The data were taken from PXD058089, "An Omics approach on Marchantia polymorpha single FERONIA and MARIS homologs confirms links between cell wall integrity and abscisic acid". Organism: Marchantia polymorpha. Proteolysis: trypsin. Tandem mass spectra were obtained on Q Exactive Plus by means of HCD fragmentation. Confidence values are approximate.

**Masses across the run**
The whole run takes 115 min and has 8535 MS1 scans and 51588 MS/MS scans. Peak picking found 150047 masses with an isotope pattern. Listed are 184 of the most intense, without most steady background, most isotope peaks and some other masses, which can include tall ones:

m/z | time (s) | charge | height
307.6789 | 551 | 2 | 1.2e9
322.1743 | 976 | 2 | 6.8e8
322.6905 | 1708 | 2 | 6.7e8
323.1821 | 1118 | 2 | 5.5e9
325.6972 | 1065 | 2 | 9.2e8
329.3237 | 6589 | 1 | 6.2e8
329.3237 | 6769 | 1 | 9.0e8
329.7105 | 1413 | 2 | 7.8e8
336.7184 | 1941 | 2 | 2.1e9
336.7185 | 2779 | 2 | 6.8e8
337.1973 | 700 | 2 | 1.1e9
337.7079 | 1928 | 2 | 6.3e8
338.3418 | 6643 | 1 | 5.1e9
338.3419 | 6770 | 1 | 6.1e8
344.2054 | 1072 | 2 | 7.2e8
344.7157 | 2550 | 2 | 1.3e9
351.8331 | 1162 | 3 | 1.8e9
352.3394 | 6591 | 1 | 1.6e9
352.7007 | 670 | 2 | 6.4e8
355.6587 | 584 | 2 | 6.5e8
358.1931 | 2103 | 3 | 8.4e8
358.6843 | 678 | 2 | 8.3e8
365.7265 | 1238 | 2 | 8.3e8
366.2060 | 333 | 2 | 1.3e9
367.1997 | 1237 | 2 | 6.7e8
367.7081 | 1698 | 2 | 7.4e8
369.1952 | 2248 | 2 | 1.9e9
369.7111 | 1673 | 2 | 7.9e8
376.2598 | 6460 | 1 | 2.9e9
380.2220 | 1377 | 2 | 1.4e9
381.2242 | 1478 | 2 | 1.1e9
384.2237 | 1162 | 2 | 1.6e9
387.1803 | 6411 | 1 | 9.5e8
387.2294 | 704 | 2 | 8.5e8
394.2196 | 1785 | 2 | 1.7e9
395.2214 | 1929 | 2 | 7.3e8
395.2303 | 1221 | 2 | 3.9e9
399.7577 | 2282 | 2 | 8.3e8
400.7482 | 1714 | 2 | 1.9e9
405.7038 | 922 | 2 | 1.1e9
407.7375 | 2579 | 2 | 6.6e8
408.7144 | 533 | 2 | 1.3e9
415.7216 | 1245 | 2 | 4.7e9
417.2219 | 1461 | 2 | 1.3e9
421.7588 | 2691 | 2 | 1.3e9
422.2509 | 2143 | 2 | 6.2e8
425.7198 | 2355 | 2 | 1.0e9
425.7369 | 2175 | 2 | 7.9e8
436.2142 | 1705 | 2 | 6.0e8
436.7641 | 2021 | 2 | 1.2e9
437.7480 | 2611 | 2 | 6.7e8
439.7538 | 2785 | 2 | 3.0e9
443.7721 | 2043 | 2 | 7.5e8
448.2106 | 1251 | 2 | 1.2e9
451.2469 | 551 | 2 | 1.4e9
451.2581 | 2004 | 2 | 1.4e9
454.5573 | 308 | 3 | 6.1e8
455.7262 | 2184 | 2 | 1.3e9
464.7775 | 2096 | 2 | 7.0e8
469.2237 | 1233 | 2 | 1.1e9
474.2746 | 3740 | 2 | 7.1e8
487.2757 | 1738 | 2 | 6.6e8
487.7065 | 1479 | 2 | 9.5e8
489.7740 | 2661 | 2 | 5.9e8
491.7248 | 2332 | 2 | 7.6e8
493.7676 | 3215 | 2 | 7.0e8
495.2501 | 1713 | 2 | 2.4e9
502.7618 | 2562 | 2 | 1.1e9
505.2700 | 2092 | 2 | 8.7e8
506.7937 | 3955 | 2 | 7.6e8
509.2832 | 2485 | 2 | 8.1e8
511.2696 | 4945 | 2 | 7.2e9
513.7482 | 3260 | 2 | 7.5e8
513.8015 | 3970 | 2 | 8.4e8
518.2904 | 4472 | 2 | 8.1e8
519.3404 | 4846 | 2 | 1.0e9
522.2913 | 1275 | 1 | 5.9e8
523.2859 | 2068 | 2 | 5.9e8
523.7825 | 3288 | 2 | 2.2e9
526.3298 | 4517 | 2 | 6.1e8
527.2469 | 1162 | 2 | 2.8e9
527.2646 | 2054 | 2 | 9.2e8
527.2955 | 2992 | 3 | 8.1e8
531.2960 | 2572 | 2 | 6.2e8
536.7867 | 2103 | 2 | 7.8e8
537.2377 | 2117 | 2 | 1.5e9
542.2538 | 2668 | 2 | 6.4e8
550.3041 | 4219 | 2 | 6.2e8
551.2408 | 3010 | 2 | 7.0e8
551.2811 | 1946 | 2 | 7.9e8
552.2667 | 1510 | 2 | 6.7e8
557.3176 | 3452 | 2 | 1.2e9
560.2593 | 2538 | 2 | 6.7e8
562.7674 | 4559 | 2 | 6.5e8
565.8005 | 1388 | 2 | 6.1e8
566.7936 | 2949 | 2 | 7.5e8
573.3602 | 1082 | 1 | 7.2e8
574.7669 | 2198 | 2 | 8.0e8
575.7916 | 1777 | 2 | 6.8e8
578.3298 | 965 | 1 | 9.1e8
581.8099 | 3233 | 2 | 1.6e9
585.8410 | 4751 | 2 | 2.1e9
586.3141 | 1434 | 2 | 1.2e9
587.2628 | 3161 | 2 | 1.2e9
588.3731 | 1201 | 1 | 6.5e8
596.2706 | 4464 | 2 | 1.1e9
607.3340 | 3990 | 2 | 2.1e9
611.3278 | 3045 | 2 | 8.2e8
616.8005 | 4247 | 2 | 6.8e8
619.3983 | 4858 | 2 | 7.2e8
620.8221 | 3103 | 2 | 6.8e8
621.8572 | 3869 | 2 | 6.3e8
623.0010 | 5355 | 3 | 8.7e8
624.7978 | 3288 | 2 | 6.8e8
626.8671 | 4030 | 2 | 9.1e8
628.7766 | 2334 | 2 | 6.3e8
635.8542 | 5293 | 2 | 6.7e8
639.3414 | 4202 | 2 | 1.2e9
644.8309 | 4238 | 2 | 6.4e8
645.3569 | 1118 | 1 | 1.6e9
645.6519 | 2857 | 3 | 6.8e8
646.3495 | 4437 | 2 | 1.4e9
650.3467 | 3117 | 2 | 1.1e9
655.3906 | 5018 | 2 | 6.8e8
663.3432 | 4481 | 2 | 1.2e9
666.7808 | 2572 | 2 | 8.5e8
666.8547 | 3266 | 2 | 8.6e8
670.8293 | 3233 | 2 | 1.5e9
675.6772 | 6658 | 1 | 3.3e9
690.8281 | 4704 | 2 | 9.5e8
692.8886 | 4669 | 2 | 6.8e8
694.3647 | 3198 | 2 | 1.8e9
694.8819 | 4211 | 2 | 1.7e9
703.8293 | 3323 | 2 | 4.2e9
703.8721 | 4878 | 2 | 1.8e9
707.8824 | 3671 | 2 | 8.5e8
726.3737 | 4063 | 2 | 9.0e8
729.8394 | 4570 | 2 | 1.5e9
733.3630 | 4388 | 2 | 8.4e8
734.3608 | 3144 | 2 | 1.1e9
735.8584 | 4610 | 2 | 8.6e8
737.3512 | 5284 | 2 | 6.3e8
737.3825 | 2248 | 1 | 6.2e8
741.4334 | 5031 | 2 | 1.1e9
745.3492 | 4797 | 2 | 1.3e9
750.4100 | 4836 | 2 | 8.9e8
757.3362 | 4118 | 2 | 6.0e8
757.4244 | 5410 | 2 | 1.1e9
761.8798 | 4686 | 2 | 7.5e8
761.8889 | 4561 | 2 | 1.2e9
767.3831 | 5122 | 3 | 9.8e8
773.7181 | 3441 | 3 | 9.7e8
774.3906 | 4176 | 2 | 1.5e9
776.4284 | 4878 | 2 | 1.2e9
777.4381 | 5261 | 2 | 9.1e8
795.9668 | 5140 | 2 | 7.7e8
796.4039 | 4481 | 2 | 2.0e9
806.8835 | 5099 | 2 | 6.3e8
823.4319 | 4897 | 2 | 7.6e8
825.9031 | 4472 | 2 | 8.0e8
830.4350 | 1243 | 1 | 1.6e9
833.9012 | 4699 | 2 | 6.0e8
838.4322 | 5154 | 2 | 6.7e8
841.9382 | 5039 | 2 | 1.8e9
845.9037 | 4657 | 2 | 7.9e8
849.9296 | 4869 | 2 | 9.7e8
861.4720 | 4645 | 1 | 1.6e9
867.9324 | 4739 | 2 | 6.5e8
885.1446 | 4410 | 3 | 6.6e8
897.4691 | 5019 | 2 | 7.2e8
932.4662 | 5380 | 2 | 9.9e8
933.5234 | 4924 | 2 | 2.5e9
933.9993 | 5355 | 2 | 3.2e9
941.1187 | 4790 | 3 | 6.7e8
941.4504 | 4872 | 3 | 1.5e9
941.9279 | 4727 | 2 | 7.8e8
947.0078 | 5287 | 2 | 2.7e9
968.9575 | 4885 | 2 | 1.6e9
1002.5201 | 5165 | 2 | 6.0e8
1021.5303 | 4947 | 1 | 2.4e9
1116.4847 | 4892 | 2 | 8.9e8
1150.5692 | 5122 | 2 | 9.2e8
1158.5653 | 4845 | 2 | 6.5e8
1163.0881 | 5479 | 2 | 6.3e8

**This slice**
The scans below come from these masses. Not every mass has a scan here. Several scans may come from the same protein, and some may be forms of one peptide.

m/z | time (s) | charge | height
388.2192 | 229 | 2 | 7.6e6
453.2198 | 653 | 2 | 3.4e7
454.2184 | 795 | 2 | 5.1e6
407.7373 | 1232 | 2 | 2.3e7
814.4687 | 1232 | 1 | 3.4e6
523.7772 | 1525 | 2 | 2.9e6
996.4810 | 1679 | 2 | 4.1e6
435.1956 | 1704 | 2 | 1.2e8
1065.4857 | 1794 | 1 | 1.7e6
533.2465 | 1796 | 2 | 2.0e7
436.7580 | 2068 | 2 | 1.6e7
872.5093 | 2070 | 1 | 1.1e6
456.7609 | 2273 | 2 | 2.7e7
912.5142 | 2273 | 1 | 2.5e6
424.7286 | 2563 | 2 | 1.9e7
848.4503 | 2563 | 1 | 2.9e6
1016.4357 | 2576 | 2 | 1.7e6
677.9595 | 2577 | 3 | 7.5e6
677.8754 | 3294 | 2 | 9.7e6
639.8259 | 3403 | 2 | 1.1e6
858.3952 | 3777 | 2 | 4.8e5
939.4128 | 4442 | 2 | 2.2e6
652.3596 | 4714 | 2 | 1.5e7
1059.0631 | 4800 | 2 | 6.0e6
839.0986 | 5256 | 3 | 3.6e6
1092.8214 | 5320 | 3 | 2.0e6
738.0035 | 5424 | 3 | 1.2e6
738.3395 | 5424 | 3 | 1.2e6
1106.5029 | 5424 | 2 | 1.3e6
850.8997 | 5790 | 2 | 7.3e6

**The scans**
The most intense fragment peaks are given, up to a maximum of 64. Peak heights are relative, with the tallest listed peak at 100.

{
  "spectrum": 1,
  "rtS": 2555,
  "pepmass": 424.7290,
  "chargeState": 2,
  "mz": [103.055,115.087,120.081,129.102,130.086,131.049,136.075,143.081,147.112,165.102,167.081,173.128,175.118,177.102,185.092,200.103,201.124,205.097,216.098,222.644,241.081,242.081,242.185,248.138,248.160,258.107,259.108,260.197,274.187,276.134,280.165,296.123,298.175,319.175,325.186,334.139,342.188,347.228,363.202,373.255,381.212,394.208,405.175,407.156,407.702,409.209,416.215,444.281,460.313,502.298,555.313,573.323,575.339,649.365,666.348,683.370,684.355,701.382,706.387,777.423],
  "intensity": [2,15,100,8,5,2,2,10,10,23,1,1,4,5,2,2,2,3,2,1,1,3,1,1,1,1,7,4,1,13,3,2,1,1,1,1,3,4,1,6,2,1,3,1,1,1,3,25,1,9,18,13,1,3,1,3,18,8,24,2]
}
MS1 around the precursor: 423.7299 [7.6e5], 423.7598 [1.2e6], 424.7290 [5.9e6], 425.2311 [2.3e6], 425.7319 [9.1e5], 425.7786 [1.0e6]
Peptide: FQEPSLK
Estimated confidence: 0.99
Source protein: glycerol-1-phosphatase (AXG93_4492s1150, A0A176W5C1)
Peak identities:
120.081,F immonium
129.102,y1-H2O
130.086,y1-NH3
147.112,y1
167.081,int PS-H2O
173.128,int SL-CO
185.092,int PS
201.124,int SL
222.644,y4 2+
242.185,y2-H2O
248.138,a2
258.107,int QE
259.108,b2-NH3
260.197,y2
276.134,b2
280.165,int PSL-H2O
298.175,int PSL
342.188,y6-H2O 2+
347.228,y3
405.175,b3
416.215,precursor-NH3 2+
444.281,y4
555.313,y5-H2O
573.323,y5
683.370,y6-H2O
684.355,y6-NH3
701.382,y6

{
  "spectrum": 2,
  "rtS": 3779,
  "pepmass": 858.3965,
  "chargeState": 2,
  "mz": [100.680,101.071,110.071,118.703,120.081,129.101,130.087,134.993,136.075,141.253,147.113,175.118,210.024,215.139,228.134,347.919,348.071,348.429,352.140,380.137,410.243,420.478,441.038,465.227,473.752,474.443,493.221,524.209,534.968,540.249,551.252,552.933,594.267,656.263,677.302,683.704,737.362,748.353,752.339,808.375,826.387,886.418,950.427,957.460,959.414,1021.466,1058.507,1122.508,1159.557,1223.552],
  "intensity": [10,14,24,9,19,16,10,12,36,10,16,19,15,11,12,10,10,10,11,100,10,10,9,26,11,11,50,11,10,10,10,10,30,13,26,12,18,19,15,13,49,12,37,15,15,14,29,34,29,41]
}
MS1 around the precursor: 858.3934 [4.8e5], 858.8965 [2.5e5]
Peptide: (pyro)-QMHLTTAGGELANSM(ox)R
Estimated confidence: 0.99
Source protein: Enhancer of mRNA-decapping protein 4 C-terminal domain-containing protein (AXG93_4421s1190, A0A176WFF4)
Peak identities:
101.071,Q immonium
110.071,H immonium
175.118,y1
215.139,int LT
352.140,a3
380.137,b3
465.227,a4
493.221,b4
594.267,b5
677.302,b6-H2O
737.362,y14 2+
826.387,precursor-CH4SO 2+
950.427,y9
1021.466,y10
1122.508,b11
1159.557,y12-CH4SO
1223.552,y12

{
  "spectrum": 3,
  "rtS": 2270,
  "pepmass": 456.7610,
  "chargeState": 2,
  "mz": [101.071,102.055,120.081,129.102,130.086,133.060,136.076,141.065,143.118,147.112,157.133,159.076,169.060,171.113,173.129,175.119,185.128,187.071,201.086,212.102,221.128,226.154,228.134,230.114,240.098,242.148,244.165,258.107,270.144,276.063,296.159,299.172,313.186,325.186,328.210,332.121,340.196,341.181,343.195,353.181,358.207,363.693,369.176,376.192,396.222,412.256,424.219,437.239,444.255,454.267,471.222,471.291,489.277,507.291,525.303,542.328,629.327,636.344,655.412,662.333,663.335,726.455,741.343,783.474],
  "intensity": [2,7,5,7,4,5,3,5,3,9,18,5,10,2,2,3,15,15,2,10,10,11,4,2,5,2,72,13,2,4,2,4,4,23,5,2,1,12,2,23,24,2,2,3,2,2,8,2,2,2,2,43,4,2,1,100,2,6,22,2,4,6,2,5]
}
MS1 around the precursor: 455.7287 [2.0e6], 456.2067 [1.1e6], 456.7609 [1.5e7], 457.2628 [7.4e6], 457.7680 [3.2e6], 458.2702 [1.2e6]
Peptide: EGALALNPK
Estimated confidence: 0.99
Source protein: Enhancer of mRNA-decapping protein 4 C-terminal domain-containing protein (AXG93_4421s1190, A0A176WFF4)
Peak identities:
102.055,a1
129.102,y1-H2O
130.086,y1-NH3
147.112,y1
157.133,int AL-CO
159.076,a2
169.060,b2-H2O
185.128,int AL
187.071,b2
212.102,int NP
226.154,y2-H2O
228.134,int LN
230.114,a3
240.098,b3-H2O
242.148,int GAL
244.165,y2
258.107,b3
299.172,int ALN
313.186,int GALA
325.186,int LNP
328.210,y6 2+
340.196,y3-H2O
341.181,y3-NH3
353.181,b4-H2O
358.207,y3
396.222,int ALNP
412.256,int LALN
424.219,b5-H2O
454.267,y4-NH3
471.291,y4
525.303,y5-NH3
542.328,y5
655.412,y6
726.455,y7
783.474,y8

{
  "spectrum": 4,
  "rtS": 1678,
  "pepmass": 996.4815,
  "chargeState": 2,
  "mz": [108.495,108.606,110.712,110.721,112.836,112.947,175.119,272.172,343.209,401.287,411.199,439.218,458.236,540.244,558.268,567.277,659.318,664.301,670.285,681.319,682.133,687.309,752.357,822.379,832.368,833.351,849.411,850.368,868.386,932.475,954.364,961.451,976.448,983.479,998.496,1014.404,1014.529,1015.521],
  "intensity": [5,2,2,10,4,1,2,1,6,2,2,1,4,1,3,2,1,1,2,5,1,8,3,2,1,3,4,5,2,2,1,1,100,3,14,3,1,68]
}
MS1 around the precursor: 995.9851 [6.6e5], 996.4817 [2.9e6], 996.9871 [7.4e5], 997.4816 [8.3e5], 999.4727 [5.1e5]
Peptide: none found

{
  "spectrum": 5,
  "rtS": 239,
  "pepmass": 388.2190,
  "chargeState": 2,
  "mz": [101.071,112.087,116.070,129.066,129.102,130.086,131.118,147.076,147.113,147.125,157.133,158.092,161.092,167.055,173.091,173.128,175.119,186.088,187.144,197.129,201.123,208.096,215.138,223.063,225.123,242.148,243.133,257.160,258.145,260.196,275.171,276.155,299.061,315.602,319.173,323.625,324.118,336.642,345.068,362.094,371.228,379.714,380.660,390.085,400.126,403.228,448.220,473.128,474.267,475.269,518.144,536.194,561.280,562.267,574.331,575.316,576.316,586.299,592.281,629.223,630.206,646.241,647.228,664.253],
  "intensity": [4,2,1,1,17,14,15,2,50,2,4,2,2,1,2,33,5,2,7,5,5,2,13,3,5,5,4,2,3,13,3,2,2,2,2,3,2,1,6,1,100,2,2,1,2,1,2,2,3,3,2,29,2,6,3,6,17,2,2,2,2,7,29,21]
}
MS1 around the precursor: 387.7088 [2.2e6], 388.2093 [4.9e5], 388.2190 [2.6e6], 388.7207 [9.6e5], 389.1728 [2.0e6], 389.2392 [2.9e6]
Peptide: SLTAQQK
Estimated confidence: 0.80
Close rivals: none of these - 0.20
Source protein: Enhancer of mRNA-decapping protein 4 C-terminal domain-containing protein (AXG93_4421s1190, A0A176WFF4), if the peptide is right
Peak identities:
101.071,Q immonium
129.102,y1-H2O
130.086,y1-NH3
147.113,y1
173.128,a2
201.123,b2
257.160,y2-H2O
258.145,y2-NH3
275.171,y2
403.228,y3
474.267,y4
575.316,y5

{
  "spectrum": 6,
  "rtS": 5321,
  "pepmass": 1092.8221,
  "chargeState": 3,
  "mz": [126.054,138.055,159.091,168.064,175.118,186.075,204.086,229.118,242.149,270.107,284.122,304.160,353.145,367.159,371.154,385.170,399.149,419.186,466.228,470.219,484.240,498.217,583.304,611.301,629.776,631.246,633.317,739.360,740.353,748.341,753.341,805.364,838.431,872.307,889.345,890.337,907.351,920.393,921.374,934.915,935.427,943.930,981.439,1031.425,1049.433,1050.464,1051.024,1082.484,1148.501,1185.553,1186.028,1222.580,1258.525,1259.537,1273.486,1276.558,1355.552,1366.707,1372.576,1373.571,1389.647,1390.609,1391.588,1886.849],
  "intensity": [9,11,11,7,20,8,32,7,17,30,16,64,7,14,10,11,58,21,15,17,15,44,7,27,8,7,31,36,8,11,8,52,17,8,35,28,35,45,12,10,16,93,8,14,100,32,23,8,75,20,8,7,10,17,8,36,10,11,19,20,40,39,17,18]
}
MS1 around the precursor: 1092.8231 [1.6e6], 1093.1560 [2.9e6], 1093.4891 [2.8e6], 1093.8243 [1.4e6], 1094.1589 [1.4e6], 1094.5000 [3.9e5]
Peptide: EFSWDGNAPGETVPGDEVLQVEDGDTLDER
Estimated confidence: 0.90
Source protein: Enhancer of mRNA-decapping protein 4 C-terminal domain-containing protein (AXG93_4421s1190, A0A176WFF4)
Peak identities:
159.091,W immonium
175.118,y1
229.118,int EV
242.149,int LQ
270.107,int PGD
284.122,int PGE
304.160,y2
385.170,int PGET
399.149,int PGDE
419.186,y3
484.240,int PGETV
498.217,int PGDEV
611.301,int PGDEVL
629.776,y11-H2O 2+
633.317,y5
748.341,y6
805.364,y7
889.345,b8-H2O
907.351,b8
920.393,y8
943.930,y17 2+
1031.425,y9-H2O
1049.433,y9
1148.501,y10
1185.553,y22 2+
1259.537,y11-NH3
1276.558,y11
1372.576,b13-H2O
1373.571,b13-H2O iso1
1389.647,y12
1886.849,y17

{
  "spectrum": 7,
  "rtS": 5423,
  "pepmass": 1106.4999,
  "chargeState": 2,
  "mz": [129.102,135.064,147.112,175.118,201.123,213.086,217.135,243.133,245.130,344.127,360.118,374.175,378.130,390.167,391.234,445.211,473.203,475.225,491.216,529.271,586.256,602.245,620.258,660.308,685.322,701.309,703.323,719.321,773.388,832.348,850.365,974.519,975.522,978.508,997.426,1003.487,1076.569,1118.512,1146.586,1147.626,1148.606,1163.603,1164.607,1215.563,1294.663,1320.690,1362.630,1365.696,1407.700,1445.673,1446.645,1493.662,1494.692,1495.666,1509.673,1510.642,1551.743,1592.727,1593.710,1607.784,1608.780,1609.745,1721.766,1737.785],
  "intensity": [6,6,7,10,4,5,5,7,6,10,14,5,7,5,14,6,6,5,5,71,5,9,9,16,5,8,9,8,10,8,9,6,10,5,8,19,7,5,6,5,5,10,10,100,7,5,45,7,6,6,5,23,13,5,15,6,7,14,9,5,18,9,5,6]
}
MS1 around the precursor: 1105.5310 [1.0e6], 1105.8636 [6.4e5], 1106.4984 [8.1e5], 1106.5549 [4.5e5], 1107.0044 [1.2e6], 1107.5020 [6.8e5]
Peptide: ETM(ox)LEVMFPDTELMPGAER
Estimated confidence: 0.99
Source protein: glycerol-1-phosphatase (AXG93_4492s1150, A0A176W5C1)
Peak identities:
175.118,y1
213.086,b2-H2O
217.135,int LM-CO
243.133,int LE
245.130,int LM
360.118,b3-H2O
374.175,int ELM
378.130,b3
390.167,int M(ox)LE
473.203,b4-H2O
491.216,b4
529.271,y5
602.245,b5-H2O
620.258,b5
660.308,y6
701.309,b6-H2O
719.321,b6
773.388,y7
832.348,b7-H2O
850.365,b7
997.426,b8
1003.487,y9
1118.512,y10
1215.563,y11
1362.630,y12
1493.662,y13
1592.727,y14
1721.766,y15

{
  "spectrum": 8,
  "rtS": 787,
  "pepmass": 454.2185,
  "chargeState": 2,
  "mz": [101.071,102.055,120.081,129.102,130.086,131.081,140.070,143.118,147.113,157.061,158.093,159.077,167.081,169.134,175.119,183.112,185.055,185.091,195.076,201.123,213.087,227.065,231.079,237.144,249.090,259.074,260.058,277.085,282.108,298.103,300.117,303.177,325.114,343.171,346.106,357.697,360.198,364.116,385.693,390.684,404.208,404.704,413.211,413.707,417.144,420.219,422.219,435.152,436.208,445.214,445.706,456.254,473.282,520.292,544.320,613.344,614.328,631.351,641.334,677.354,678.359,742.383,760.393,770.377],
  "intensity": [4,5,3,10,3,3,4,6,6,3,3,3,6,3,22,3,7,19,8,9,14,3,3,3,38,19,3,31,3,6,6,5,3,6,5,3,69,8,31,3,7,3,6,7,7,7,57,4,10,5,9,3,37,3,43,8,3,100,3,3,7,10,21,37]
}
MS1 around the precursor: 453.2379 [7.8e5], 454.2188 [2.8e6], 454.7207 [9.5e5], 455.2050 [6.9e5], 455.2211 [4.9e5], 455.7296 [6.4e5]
Peptide: M(ox)ESALGQR
Estimated confidence: 0.99
Source protein: Enhancer of mRNA-decapping protein 4 C-terminal domain-containing protein (AXG93_4421s1190, A0A176WFF4)
Peak identities:
101.071,Q immonium
102.055,E immonium
131.081,int SA-CO
158.093,y1-NH3
159.077,int SA
175.119,y1
213.087,b2-CH4SO
237.144,y4 2+
249.090,a2
259.074,b2-H2O
277.085,b2
300.117,b3-CH4SO
303.177,y2
343.171,y3-NH3
346.106,b3-H2O
360.198,y3
364.116,b3
417.144,b4-H2O
422.219,precursor-CH4SO 2+
435.152,b4
445.214,precursor-H2O 2+
445.706,precursor-NH3 2+
456.254,y4-NH3
473.282,y4
544.320,y5
613.344,y6-H2O
614.328,y6-NH3
631.351,y6
742.383,y7-H2O
760.393,y7

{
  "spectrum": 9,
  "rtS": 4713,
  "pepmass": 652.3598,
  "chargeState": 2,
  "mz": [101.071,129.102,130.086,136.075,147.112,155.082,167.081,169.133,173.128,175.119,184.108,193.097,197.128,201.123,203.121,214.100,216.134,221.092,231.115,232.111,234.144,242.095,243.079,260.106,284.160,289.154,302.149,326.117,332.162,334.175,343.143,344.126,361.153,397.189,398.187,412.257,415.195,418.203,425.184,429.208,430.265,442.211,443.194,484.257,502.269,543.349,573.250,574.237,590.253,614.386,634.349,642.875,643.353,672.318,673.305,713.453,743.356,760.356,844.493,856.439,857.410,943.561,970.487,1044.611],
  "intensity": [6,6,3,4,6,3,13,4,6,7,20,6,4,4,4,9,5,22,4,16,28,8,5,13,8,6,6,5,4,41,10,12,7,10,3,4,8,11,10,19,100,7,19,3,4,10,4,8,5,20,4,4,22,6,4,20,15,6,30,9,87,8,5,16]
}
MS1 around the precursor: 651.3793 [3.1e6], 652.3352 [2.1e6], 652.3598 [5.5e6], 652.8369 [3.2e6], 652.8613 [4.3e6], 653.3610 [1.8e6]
Peptide: QMTVMVAIPVSK
Estimated confidence: 0.99
Source protein: Enhancer of mRNA-decapping protein 4 C-terminal domain-containing protein (AXG93_4421s1190, A0A176WFF4)
Peak identities:
101.071,a1
129.102,y1-H2O
130.086,y1-NH3
147.112,y1
169.133,int PV-CO
173.128,int TV-CO
197.128,int PV
201.123,int TV
203.121,int VM-CO
216.134,y2-H2O
231.115,int VM
232.111,a2
234.144,y2
242.095,b2-H2O
243.079,b2-NH3
260.106,b2
284.160,int PVS
332.162,int MTV
343.143,b3-H2O
344.126,b3-NH3
361.153,b3
412.257,y4-H2O
430.265,y4
442.211,b4-H2O
443.194,b4-NH3
543.349,y5
573.250,b5-H2O
574.237,b5-NH3
614.386,y6
643.353,precursor-H2O 2+
672.318,b6-H2O
673.305,b6-NH3
713.453,y7
743.356,b7-H2O
844.493,y8
856.439,b8-H2O
943.561,y9
1044.611,y10

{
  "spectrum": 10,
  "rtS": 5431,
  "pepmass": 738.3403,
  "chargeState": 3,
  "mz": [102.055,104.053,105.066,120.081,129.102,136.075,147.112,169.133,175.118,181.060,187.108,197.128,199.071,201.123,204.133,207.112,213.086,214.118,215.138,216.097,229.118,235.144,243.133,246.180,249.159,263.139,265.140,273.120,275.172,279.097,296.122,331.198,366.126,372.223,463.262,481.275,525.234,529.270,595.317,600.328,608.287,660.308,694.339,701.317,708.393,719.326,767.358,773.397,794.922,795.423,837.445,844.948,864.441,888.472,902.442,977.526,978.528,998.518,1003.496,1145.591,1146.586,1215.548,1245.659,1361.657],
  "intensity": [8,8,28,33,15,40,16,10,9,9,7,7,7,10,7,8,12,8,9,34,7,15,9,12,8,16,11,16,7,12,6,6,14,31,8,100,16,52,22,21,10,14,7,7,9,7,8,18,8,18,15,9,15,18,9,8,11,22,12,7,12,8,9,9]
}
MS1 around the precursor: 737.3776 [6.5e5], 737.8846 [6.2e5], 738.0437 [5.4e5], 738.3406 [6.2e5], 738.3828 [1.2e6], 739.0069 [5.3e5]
Peptide: ETM(ox)LEVMFPDTELMPGAER as its M+1 isotope
Estimated confidence: 0.90
Source protein: glycerol-1-phosphatase (AXG93_4492s1150, A0A176W5C1)
Peak identities:
102.055,a1
104.053,M immonium
120.081,F immonium
175.118,y1
213.086,b2-H2O
265.140,y5 2+
529.270,y5
608.287,y11 2+
660.308,y6
701.317,b6-H2O
719.326,b6
773.397,y7
902.442,y8
1003.496,y9
1215.548,y11

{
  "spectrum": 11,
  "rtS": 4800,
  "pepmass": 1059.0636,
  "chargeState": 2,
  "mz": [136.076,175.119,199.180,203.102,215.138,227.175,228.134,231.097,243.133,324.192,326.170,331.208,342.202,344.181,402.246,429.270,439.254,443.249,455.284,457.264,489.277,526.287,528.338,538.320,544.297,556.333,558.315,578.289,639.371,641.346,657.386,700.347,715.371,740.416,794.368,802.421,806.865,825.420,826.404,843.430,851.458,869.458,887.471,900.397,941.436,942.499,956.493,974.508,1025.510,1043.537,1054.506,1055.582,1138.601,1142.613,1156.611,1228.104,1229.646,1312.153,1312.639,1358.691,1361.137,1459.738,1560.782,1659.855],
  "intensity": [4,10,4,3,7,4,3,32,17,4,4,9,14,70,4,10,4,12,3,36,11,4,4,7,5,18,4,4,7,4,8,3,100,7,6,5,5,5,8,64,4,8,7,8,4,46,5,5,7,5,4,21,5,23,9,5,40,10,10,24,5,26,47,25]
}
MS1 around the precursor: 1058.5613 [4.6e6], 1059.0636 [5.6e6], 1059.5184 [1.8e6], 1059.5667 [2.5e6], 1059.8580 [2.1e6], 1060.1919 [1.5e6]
Peptide: TELIVTTESSLVQPESAGVR as its M+1 isotope
Estimated confidence: 0.99
Source protein: Enhancer of mRNA-decapping protein 4 C-terminal domain-containing protein (AXG93_4421s1190, A0A176WFF4)
Peak identities:
175.119,y1
199.180,int LI-CO
203.102,a2
215.138,int EL-CO
227.175,int LI
228.134,int VQ
231.097,b2
243.133,int EL
326.170,b3-H2O
331.208,y3
344.181,b3
402.246,y4
429.270,a4
439.254,b4-H2O
455.284,int ELIV
457.264,b4
489.277,y5
528.338,a5
538.320,b5-H2O
556.333,b5
639.371,b6-H2O
657.386,b6
715.371,y7
740.416,b7-H2O
825.420,y8-H2O
826.404,y8-NH3
843.430,y8
869.458,b8-H2O
887.471,b8
942.499,y9
956.493,b9-H2O
974.508,b9
1055.582,y10
1142.613,y11
1156.611,b11-H2O
1229.646,y12
1358.691,y13
1459.738,y14
1560.782,y15
1659.855,y16

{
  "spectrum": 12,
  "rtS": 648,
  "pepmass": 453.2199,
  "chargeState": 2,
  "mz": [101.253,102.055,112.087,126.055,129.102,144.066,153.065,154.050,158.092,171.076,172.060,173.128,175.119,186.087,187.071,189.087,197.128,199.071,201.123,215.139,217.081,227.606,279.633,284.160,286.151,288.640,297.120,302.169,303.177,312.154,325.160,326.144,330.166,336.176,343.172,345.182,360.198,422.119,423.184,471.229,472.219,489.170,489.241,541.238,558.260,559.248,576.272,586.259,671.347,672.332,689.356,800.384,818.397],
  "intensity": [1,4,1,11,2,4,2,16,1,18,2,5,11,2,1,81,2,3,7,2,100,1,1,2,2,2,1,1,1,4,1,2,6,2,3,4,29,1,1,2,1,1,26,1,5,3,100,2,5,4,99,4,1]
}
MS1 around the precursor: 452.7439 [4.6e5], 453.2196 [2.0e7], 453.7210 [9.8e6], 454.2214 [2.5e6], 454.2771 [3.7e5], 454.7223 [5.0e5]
Peptide: SELSEGQR
Estimated confidence: 0.99
Source protein: Enhancer of mRNA-decapping protein 4 C-terminal domain-containing protein (AXG93_4421s1190, A0A176WFF4)
Peak identities:
102.055,E immonium
112.087,R-NH3 immonium
158.092,y1-NH3
173.128,int LS-CO
175.119,y1
186.087,int GQ
187.071,int EG
189.087,a2
199.071,b2-H2O
201.123,int LS
217.081,b2
279.633,y5-H2O 2+
286.151,y2-NH3
288.640,y5 2+
302.169,a3
303.177,y2
312.154,b3-H2O
330.166,b3
336.176,y6-H2O 2+
343.172,y3-NH3
345.182,y6 2+
360.198,y3
471.229,y4-H2O
489.241,y4
558.260,y5-H2O
559.248,y5-NH3
576.272,y5
671.347,y6-H2O
672.332,y6-NH3
689.356,y6
800.384,y7-H2O
818.397,y7

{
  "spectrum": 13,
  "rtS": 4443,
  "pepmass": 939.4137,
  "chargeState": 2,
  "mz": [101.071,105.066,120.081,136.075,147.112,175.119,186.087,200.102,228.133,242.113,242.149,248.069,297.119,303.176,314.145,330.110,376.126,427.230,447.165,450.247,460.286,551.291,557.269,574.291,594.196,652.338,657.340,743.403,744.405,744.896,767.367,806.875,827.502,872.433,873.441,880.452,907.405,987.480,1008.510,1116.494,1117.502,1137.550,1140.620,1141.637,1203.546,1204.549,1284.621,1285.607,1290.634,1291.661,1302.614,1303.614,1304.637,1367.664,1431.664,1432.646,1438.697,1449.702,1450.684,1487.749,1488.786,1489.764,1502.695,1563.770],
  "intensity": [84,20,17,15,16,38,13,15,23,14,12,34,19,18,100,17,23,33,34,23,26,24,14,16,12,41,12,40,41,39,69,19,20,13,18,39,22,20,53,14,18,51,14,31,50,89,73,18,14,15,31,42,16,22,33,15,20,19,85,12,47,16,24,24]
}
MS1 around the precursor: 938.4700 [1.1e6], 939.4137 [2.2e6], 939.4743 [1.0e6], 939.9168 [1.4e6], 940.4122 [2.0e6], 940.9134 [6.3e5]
Peptide: SC(cam)QAM(ox)FEQIDTTFQR
Estimated confidence: 0.99
Source protein: Enhancer of mRNA-decapping protein 4 C-terminal domain-containing protein (AXG93_4421s1190, A0A176WFF4)
Peak identities:
101.071,Q immonium
120.081,F immonium
175.119,y1
248.069,b2
303.176,y2
376.126,b3
447.165,b4
450.247,y3
551.291,y4
594.196,b5
652.338,y5
767.367,y6
806.875,y13-H2O 2+
880.452,y7
907.405,precursor-CH4SO 2+
1008.510,y8
1137.550,y9
1284.621,y10
1367.664,y11-CH4SO
1431.664,y11
1438.697,y12-CH4SO
1502.695,y12

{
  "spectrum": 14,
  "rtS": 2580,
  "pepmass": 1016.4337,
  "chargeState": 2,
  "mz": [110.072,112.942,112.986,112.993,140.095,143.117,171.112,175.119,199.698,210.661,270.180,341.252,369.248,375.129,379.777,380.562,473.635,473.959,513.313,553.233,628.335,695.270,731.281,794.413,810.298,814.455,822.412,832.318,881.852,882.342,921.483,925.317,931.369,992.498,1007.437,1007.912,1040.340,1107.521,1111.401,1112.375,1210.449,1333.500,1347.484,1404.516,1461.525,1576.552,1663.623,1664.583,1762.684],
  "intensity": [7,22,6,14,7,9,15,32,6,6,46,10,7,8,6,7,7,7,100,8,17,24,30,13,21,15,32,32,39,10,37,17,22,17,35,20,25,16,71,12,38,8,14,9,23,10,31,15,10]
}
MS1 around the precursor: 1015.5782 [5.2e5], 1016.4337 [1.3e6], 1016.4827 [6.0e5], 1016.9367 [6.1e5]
Peptide: GLVVSDGGHVADDDSC(cam)ASDR
Estimated confidence: 0.99
Source protein: Uncharacterized protein (Mp_4g02400, A0AAF6B5H7)
Peak identities:
110.072,H immonium
143.117,a2
171.112,b2
175.119,y1
270.180,b3
341.252,a4
369.248,b4
628.335,b7
695.270,y6
731.281,y14 2+
794.413,a9
810.298,y7
822.412,b9
832.318,y16 2+
881.852,y17 2+
921.483,b10
925.317,y8
931.369,y18 2+
992.498,b11
1007.437,precursor-H2O 2+
1007.912,precursor-NH3 2+
1040.340,y9
1107.521,b12
1111.401,y10
1210.449,y11
1404.516,y13
1663.623,y16
1762.684,y17

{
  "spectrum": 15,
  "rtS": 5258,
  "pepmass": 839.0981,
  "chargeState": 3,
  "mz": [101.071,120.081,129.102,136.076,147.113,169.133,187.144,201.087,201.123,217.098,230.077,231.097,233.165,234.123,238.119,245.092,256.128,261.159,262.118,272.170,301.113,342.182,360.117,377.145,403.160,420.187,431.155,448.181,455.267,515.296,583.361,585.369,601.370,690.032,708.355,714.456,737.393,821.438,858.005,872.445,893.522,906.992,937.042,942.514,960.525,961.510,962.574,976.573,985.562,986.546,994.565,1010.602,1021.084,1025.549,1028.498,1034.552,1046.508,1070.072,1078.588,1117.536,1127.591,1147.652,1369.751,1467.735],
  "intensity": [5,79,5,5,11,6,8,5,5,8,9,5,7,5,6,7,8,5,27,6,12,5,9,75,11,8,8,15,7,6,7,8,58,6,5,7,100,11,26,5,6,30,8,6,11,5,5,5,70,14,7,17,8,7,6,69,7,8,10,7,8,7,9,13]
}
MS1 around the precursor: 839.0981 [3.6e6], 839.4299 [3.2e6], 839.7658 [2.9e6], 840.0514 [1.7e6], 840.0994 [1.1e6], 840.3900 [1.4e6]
Peptide: FNDAPSAPSVRPVS(ph)PAQLPPFLK
Estimated confidence: 0.80
Close rivals: FNDAPSAPS(ph)VRPVSPAQLPPFLK - 0.05; none of these - 0.15
Source protein: Enhancer of mRNA-decapping protein 4 C-terminal domain-containing protein (AXG93_4421s1190, A0A176WFF4)
Peak identities (top candidate):
101.071,Q immonium
120.081,F immonium
129.102,y1-H2O
147.113,y1
230.077,int ND
233.165,int FL-CO
234.123,a2
238.119,int APS-H2O
245.092,b2-NH3
256.128,int APS
261.159,int FL
262.118,b2
301.113,int NDA
342.182,int PPF
360.117,b3-NH3
377.145,b3
420.187,a4
431.155,b4-NH3
448.181,b4
455.267,int LPPF
601.370,y5
714.456,y6
858.005,y16-H3PO4 2+
893.522,y17-H3PO4 2+
906.992,y16 2+
937.042,y18-H3PO4 2+
942.514,y17 2+
985.562,y19-H3PO4 2+
1010.602,y9
1021.084,y20-H3PO4 2+
1025.549,y19-H2O 2+
1034.552,y19 2+
1070.072,y20 2+
1078.588,y21-H3PO4 2+
1127.591,y21 2+

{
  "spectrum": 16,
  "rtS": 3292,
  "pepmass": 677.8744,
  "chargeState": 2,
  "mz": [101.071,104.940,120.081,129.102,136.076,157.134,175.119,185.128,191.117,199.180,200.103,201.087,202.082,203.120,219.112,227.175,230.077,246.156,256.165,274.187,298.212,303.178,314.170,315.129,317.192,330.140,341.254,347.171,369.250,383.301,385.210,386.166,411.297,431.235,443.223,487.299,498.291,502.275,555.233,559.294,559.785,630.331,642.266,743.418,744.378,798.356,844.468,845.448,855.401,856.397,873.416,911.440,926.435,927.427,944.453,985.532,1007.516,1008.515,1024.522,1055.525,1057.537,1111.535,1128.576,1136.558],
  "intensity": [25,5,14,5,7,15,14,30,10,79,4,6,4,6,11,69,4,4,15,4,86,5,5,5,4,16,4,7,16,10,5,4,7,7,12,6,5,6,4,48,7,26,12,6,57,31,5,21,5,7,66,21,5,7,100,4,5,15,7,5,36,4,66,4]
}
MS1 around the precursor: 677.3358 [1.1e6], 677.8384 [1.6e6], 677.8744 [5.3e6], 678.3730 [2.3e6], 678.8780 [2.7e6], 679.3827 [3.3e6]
Peptide: LIALAENAGANAAR
Estimated confidence: 0.99
Source protein: Enhancer of mRNA-decapping protein 4 C-terminal domain-containing protein (AXG93_4421s1190, A0A176WFF4)
Peak identities:
157.134,int IA-CO
175.119,y1
185.128,int IA
199.180,a2
200.103,int AGA
201.087,int AE
227.175,b2
246.156,y2
256.165,int ALA
298.212,b3
314.170,int LAE
315.129,int AEN
317.192,y3
369.250,int IALA
383.301,a4
385.210,int ALAE
386.166,int AENA
411.297,b4
431.235,y4
502.275,y5
559.294,y6
630.331,y7
744.378,y8
855.401,y9-H2O
856.397,y9-NH3
873.416,y9
926.435,y10-H2O
927.427,y10-NH3
944.453,y10
1057.537,y11
1128.576,y12

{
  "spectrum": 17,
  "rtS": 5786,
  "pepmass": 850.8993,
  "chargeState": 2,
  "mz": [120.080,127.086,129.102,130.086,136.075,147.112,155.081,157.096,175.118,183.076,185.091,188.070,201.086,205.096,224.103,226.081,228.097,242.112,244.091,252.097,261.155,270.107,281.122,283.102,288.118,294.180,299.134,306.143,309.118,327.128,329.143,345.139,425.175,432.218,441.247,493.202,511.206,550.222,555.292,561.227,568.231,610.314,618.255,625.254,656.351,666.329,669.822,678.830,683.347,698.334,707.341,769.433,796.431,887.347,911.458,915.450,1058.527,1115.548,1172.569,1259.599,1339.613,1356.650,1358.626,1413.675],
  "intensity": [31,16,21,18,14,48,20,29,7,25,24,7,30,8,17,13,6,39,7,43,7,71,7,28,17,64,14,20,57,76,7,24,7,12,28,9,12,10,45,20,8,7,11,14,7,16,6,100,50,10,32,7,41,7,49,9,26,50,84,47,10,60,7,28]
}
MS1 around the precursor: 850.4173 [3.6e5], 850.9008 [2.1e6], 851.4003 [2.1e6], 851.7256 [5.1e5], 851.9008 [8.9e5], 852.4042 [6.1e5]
Peptide: (ac)-GTSGPSGGFDIQNFFK
Estimated confidence: 0.99
Source protein: Enhancer of mRNA-decapping protein 4 C-terminal domain-containing protein (AXG93_4421s1190, A0A176WFF4)
Peak identities:
120.080,F immonium
127.086,int GP-CO
129.102,y1-H2O
130.086,y1-NH3
147.112,y1
155.081,int GP
157.096,int PS-CO
183.076,b2-H2O
185.091,int PS
201.086,b2
205.096,int GF
224.103,int SGP-H2O
242.112,int SGP
270.107,b3-H2O
288.118,b3
294.180,y2
299.134,int GPSG
327.128,b4-H2O
329.143,int SGPS
345.139,b4
441.247,y3
555.292,y4
561.227,int PSGGFD
568.231,b7-H2O
625.254,b8-H2O
669.822,y12-H2O 2+
678.830,y12 2+
683.347,y5
698.334,y13-H2O 2+
707.341,y13 2+
796.431,y6
887.347,b10-H2O
911.458,y7
1058.527,y8
1115.548,y9
1172.569,y10
1259.599,y11
1356.650,y12
1413.675,y13

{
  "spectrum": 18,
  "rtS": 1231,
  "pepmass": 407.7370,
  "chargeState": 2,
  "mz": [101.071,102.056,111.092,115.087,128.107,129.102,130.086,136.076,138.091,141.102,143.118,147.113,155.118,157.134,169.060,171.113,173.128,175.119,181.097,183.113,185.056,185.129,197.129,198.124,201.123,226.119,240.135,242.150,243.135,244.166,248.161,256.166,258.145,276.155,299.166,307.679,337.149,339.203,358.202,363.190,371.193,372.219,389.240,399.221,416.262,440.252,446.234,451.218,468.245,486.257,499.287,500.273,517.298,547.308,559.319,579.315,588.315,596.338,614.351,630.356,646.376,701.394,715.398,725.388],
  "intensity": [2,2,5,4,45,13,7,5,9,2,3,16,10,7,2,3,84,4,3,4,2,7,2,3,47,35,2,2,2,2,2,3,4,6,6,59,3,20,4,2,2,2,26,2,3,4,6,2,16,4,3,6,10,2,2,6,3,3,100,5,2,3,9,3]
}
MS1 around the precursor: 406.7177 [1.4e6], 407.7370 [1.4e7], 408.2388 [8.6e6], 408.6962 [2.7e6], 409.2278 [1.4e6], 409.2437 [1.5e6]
Peptide: VTPQLEK
Estimated confidence: 0.99
Source protein: Enhancer of mRNA-decapping protein 4 C-terminal domain-containing protein (AXG93_4421s1190, A0A176WFF4)
Peak identities:
101.071,Q immonium
102.056,E immonium
129.102,y1-H2O
130.086,y1-NH3
147.113,y1
173.128,a2
183.113,b2-H2O
198.124,int PQ-CO
201.123,b2
226.119,int PQ
242.150,int QL
243.135,int LE
258.145,y2-H2O
276.155,y2
299.166,y5-NH3 2+
307.679,y5 2+
339.203,int PQL
358.202,y6 2+
371.193,int QLE
389.240,y3
399.221,precursor-NH3 2+
440.252,int TPQL
468.245,int PQLE
499.287,y4-H2O
500.273,y4-NH3
517.298,y4
596.338,y5-H2O
614.351,y5
715.398,y6

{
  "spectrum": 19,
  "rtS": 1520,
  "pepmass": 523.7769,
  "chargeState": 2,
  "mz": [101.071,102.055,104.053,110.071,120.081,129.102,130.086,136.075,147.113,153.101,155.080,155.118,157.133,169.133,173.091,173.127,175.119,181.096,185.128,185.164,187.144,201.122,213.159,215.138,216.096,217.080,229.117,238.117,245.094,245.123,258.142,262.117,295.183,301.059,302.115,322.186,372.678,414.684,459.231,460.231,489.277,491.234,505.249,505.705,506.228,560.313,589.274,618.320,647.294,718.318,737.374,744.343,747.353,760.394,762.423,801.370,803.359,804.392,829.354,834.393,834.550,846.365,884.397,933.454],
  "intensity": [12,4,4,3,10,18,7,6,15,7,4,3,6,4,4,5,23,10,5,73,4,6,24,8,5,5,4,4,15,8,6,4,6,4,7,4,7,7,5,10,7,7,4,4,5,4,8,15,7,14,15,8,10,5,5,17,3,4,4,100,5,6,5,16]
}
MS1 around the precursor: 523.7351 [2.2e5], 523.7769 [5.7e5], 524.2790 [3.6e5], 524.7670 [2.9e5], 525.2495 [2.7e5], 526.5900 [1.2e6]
Peptide: IVSEESVQR
Estimated confidence: 0.95
Source protein: START domain-containing protein (Mp_3g08750, A0AAF6AYT0)
Peak identities:
101.071,Q immonium
102.055,E immonium
175.119,y1
185.164,a2
213.159,b2
217.080,int SE
489.277,y4
618.320,y5
747.353,y6
834.393,y7
933.454,y8

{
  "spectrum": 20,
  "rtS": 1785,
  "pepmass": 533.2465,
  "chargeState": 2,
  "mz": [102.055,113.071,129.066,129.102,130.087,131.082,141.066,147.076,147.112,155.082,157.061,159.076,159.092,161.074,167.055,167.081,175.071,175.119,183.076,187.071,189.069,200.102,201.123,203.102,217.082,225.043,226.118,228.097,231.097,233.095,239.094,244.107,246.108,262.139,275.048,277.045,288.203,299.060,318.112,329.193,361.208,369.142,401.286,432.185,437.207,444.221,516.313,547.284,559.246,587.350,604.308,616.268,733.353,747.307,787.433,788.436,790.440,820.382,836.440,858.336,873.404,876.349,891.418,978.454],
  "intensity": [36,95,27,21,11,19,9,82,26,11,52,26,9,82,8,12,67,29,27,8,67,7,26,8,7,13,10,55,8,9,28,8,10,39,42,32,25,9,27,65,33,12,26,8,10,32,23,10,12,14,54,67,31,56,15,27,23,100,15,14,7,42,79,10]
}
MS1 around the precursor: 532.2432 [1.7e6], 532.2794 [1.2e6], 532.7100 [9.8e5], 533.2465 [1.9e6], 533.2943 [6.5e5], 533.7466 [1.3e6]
Peptide: SSASEGWVDK
Estimated confidence: 0.99
Source protein: Enhancer of mRNA-decapping protein 4 C-terminal domain-containing protein (AXG93_4421s1190, A0A176WFF4)
Peak identities:
102.055,E immonium
129.102,y1-H2O
130.087,y1-NH3
147.076,a2
147.112,y1
157.061,b2-H2O
159.092,W immonium
175.071,b2
228.097,b3-H2O
246.108,b3
262.139,y2
361.208,y3
437.207,y8-H2O 2+
547.284,y4
604.308,y5
733.353,y6
820.382,y7
873.404,y8-H2O
891.418,y8
978.454,y9

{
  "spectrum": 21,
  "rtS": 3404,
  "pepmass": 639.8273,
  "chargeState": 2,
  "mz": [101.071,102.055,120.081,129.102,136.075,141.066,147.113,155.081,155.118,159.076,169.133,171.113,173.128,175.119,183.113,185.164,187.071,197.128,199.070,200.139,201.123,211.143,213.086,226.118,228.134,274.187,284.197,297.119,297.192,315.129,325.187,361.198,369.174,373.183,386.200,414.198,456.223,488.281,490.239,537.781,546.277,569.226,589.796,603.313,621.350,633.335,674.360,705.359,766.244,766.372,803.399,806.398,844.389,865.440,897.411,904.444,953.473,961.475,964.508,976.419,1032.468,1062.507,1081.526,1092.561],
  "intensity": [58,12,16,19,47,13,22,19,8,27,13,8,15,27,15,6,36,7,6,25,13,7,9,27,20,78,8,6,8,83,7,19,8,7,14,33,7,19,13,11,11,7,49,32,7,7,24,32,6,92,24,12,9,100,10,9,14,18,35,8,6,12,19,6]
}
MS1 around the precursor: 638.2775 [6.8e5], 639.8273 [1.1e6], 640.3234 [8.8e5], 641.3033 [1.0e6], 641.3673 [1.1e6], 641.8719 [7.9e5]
Peptide: GEQVVYDVDVR
Estimated confidence: 0.90
Source protein: Enhancer of mRNA-decapping protein 4 C-terminal domain-containing protein (AXG93_4421s1190, A0A176WFF4)
Peak identities:
101.071,Q immonium
102.055,E immonium
136.075,Y immonium
159.076,a2
175.119,y1
187.071,b2
200.139,int QV-CO
228.134,int QV
274.187,y2
297.119,b3-H2O
315.129,b3
386.200,a4
414.198,b4
488.281,y4
537.781,y9-H2O 2+
603.313,y5
766.372,y6
865.440,y7
964.508,y8
1092.561,y9

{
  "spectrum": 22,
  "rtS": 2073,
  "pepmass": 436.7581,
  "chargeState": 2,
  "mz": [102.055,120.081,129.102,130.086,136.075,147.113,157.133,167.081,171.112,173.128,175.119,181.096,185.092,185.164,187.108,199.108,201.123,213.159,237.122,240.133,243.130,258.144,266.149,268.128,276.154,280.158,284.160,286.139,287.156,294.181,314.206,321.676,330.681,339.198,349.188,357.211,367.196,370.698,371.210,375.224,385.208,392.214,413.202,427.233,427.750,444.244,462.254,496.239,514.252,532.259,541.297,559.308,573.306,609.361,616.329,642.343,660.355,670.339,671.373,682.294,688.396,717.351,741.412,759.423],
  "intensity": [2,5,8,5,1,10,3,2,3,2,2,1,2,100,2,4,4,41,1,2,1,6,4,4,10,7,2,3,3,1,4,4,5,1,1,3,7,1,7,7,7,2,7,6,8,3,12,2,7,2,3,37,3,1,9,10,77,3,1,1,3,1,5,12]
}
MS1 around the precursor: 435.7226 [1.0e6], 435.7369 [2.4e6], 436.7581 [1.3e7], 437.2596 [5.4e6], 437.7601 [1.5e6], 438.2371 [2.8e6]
Peptide: LVTPSVEK
Estimated confidence: 0.99
Source protein: Enhancer of mRNA-decapping protein 4 C-terminal domain-containing protein (AXG93_4421s1190, A0A176WFF4)
Peak identities:
102.055,E immonium
129.102,y1-H2O
130.086,y1-NH3
147.113,y1
167.081,int PS-H2O
171.112,int TP-CO
173.128,int VT-CO
181.096,int TP-H2O
185.092,int PS
185.164,a2
187.108,int SV
199.108,int TP
201.123,int VT
213.159,b2
258.144,y2-H2O
266.149,int PSV-H2O
268.128,int TPS-H2O
276.154,y2
280.158,y5 2+
284.160,int PSV
286.139,int TPS
314.206,b3
321.676,y6-H2O 2+
330.681,y6 2+
357.211,y3-H2O
371.210,y7-H2O 2+
375.224,y3
385.208,int VTPS
413.202,int PSVE
427.750,precursor-H2O 2+
444.244,y4-H2O
462.254,y4
541.297,y5-H2O
559.308,y5
642.343,y6-H2O
660.355,y6
741.412,y7-H2O
759.423,y7

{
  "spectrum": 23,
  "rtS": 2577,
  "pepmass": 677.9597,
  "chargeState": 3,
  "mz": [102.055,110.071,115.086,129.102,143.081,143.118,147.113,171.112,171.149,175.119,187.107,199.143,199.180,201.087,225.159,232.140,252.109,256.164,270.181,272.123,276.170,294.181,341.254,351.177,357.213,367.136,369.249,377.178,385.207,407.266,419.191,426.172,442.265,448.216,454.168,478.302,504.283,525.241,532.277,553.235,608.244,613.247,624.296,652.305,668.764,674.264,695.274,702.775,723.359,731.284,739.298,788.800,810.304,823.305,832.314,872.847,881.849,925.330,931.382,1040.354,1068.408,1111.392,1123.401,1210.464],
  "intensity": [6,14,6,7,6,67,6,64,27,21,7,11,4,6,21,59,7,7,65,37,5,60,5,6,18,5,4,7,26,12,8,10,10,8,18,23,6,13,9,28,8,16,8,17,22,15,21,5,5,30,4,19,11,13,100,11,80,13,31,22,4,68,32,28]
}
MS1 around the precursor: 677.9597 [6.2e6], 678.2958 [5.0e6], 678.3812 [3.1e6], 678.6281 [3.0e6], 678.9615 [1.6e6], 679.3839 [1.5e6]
Same neutral mass as scan 14, at another charge and at about the same time. Recurring here: scan 14's y8, y9, y10, y11, y14 2+, y16 2+, y17 2+ and y18 2+.
Peptide: GLVVSDGGHVADDDSC(cam)ASDR
Estimated confidence: 0.99
Source protein: Uncharacterized protein (Mp_4g02400, A0AAF6B5H7)
Peak identities:
110.071,H immonium
143.118,a2
171.112,b2
171.149,int VV-CO
175.119,y1
187.107,int VS
199.143,int VV
252.109,int GGH
270.181,b3
341.254,a4
351.177,int GGHV
367.136,int DGGH
369.249,b4
377.178,y3
448.216,y4
454.168,y8-H2O 2+
608.244,y5
674.264,y12 2+
695.274,y6
702.775,y13 2+
731.284,y14 2+
788.800,y15 2+
810.304,y7
823.305,y16-H2O 2+
832.314,y16 2+
872.847,y17-H2O 2+
881.849,y17 2+
925.330,y8
931.382,y18 2+
1040.354,y9
1111.392,y10
1210.464,y11

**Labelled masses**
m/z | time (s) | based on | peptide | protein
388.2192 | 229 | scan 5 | SLTAQQK (uncertain) | Enhancer of mRNA-decapping protein 4 C-terminal domain-containing protein (A0A176WFF4), if the peptide is right
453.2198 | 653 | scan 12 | SELSEGQR | Enhancer of mRNA-decapping protein 4 C-terminal domain-containing protein (A0A176WFF4)
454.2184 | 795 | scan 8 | M(ox)ESALGQR | Enhancer of mRNA-decapping protein 4 C-terminal domain-containing protein (A0A176WFF4)
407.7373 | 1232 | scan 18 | VTPQLEK | Enhancer of mRNA-decapping protein 4 C-terminal domain-containing protein (A0A176WFF4)
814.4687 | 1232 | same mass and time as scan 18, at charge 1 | VTPQLEK | Enhancer of mRNA-decapping protein 4 C-terminal domain-containing protein (A0A176WFF4)
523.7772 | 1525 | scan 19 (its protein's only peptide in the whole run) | IVSEESVQR | START domain-containing protein (A0AAF6AYT0) (rests on one peptide)
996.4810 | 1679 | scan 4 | unknown | -
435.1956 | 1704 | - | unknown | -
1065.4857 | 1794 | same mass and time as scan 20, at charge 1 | SSASEGWVDK | Enhancer of mRNA-decapping protein 4 C-terminal domain-containing protein (A0A176WFF4)
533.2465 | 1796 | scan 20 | SSASEGWVDK | Enhancer of mRNA-decapping protein 4 C-terminal domain-containing protein (A0A176WFF4)
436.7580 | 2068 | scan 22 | LVTPSVEK | Enhancer of mRNA-decapping protein 4 C-terminal domain-containing protein (A0A176WFF4)
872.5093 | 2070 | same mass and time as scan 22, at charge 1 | LVTPSVEK | Enhancer of mRNA-decapping protein 4 C-terminal domain-containing protein (A0A176WFF4)
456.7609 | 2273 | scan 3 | EGALALNPK | Enhancer of mRNA-decapping protein 4 C-terminal domain-containing protein (A0A176WFF4)
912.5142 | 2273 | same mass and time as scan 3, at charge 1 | EGALALNPK | Enhancer of mRNA-decapping protein 4 C-terminal domain-containing protein (A0A176WFF4)
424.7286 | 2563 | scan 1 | FQEPSLK | glycerol-1-phosphatase (A0A176W5C1)
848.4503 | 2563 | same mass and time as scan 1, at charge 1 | FQEPSLK | glycerol-1-phosphatase (A0A176W5C1)
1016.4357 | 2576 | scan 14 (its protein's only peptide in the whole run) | GLVVSDGGHVADDDSC(cam)ASDR | Uncharacterized protein (A0AAF6B5H7) (rests on one peptide)
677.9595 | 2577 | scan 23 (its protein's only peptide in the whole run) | GLVVSDGGHVADDDSC(cam)ASDR | Uncharacterized protein (A0AAF6B5H7) (rests on one peptide)
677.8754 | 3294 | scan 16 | LIALAENAGANAAR | Enhancer of mRNA-decapping protein 4 C-terminal domain-containing protein (A0A176WFF4)
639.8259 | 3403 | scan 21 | GEQVVYDVDVR | Enhancer of mRNA-decapping protein 4 C-terminal domain-containing protein (A0A176WFF4)
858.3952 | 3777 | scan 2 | (pyro)-QMHLTTAGGELANSM(ox)R | Enhancer of mRNA-decapping protein 4 C-terminal domain-containing protein (A0A176WFF4)
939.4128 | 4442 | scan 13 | SC(cam)QAM(ox)FEQIDTTFQR | Enhancer of mRNA-decapping protein 4 C-terminal domain-containing protein (A0A176WFF4)
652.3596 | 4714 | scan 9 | QMTVMVAIPVSK | Enhancer of mRNA-decapping protein 4 C-terminal domain-containing protein (A0A176WFF4)
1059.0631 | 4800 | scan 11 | TELIVTTESSLVQPESAGVR as its M+1 isotope | Enhancer of mRNA-decapping protein 4 C-terminal domain-containing protein (A0A176WFF4)
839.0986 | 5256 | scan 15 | FNDAPSAPSVRPVS(ph)PAQLPPFLK (site uncertain) | Enhancer of mRNA-decapping protein 4 C-terminal domain-containing protein (A0A176WFF4)
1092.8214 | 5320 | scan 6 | EFSWDGNAPGETVPGDEVLQVEDGDTLDER | Enhancer of mRNA-decapping protein 4 C-terminal domain-containing protein (A0A176WFF4)
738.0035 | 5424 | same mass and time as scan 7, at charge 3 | ETM(ox)LEVMFPDTELMPGAER | glycerol-1-phosphatase (A0A176W5C1)
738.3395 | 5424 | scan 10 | ETM(ox)LEVMFPDTELMPGAER as its M+1 isotope | glycerol-1-phosphatase (A0A176W5C1)
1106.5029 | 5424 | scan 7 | ETM(ox)LEVMFPDTELMPGAER | glycerol-1-phosphatase (A0A176W5C1)
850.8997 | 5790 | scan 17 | (ac)-GTSGPSGGFDIQNFFK | Enhancer of mRNA-decapping protein 4 C-terminal domain-containing protein (A0A176WFF4)

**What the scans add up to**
- Scans 1, 7 and 10: 2 peptides of glycerol-1-phosphatase (AXG93_4492s1150, A0A176W5C1). These scans cover residues 83-101 and 166-172 of its 234 residues.
- Scans 2, 3, 6, 8, 9, 11, 12, 13, 15, 16, 17, 18, 20, 21 and 22: 15 peptides of Enhancer of mRNA-decapping protein 4 C-terminal domain-containing protein (AXG93_4421s1190, A0A176WFF4). These scans cover residues 2-17, 288-298, 586-595, 807-829, 982-1001, 1031-1060, 1181-1192, 1197-1204, 1272-1279, 1297-1303, 1348-1362, 1402-1409, 1411-1424, 1531-1539 and 1561-1576 of its 1590 residues. Scan 5 may belong here too.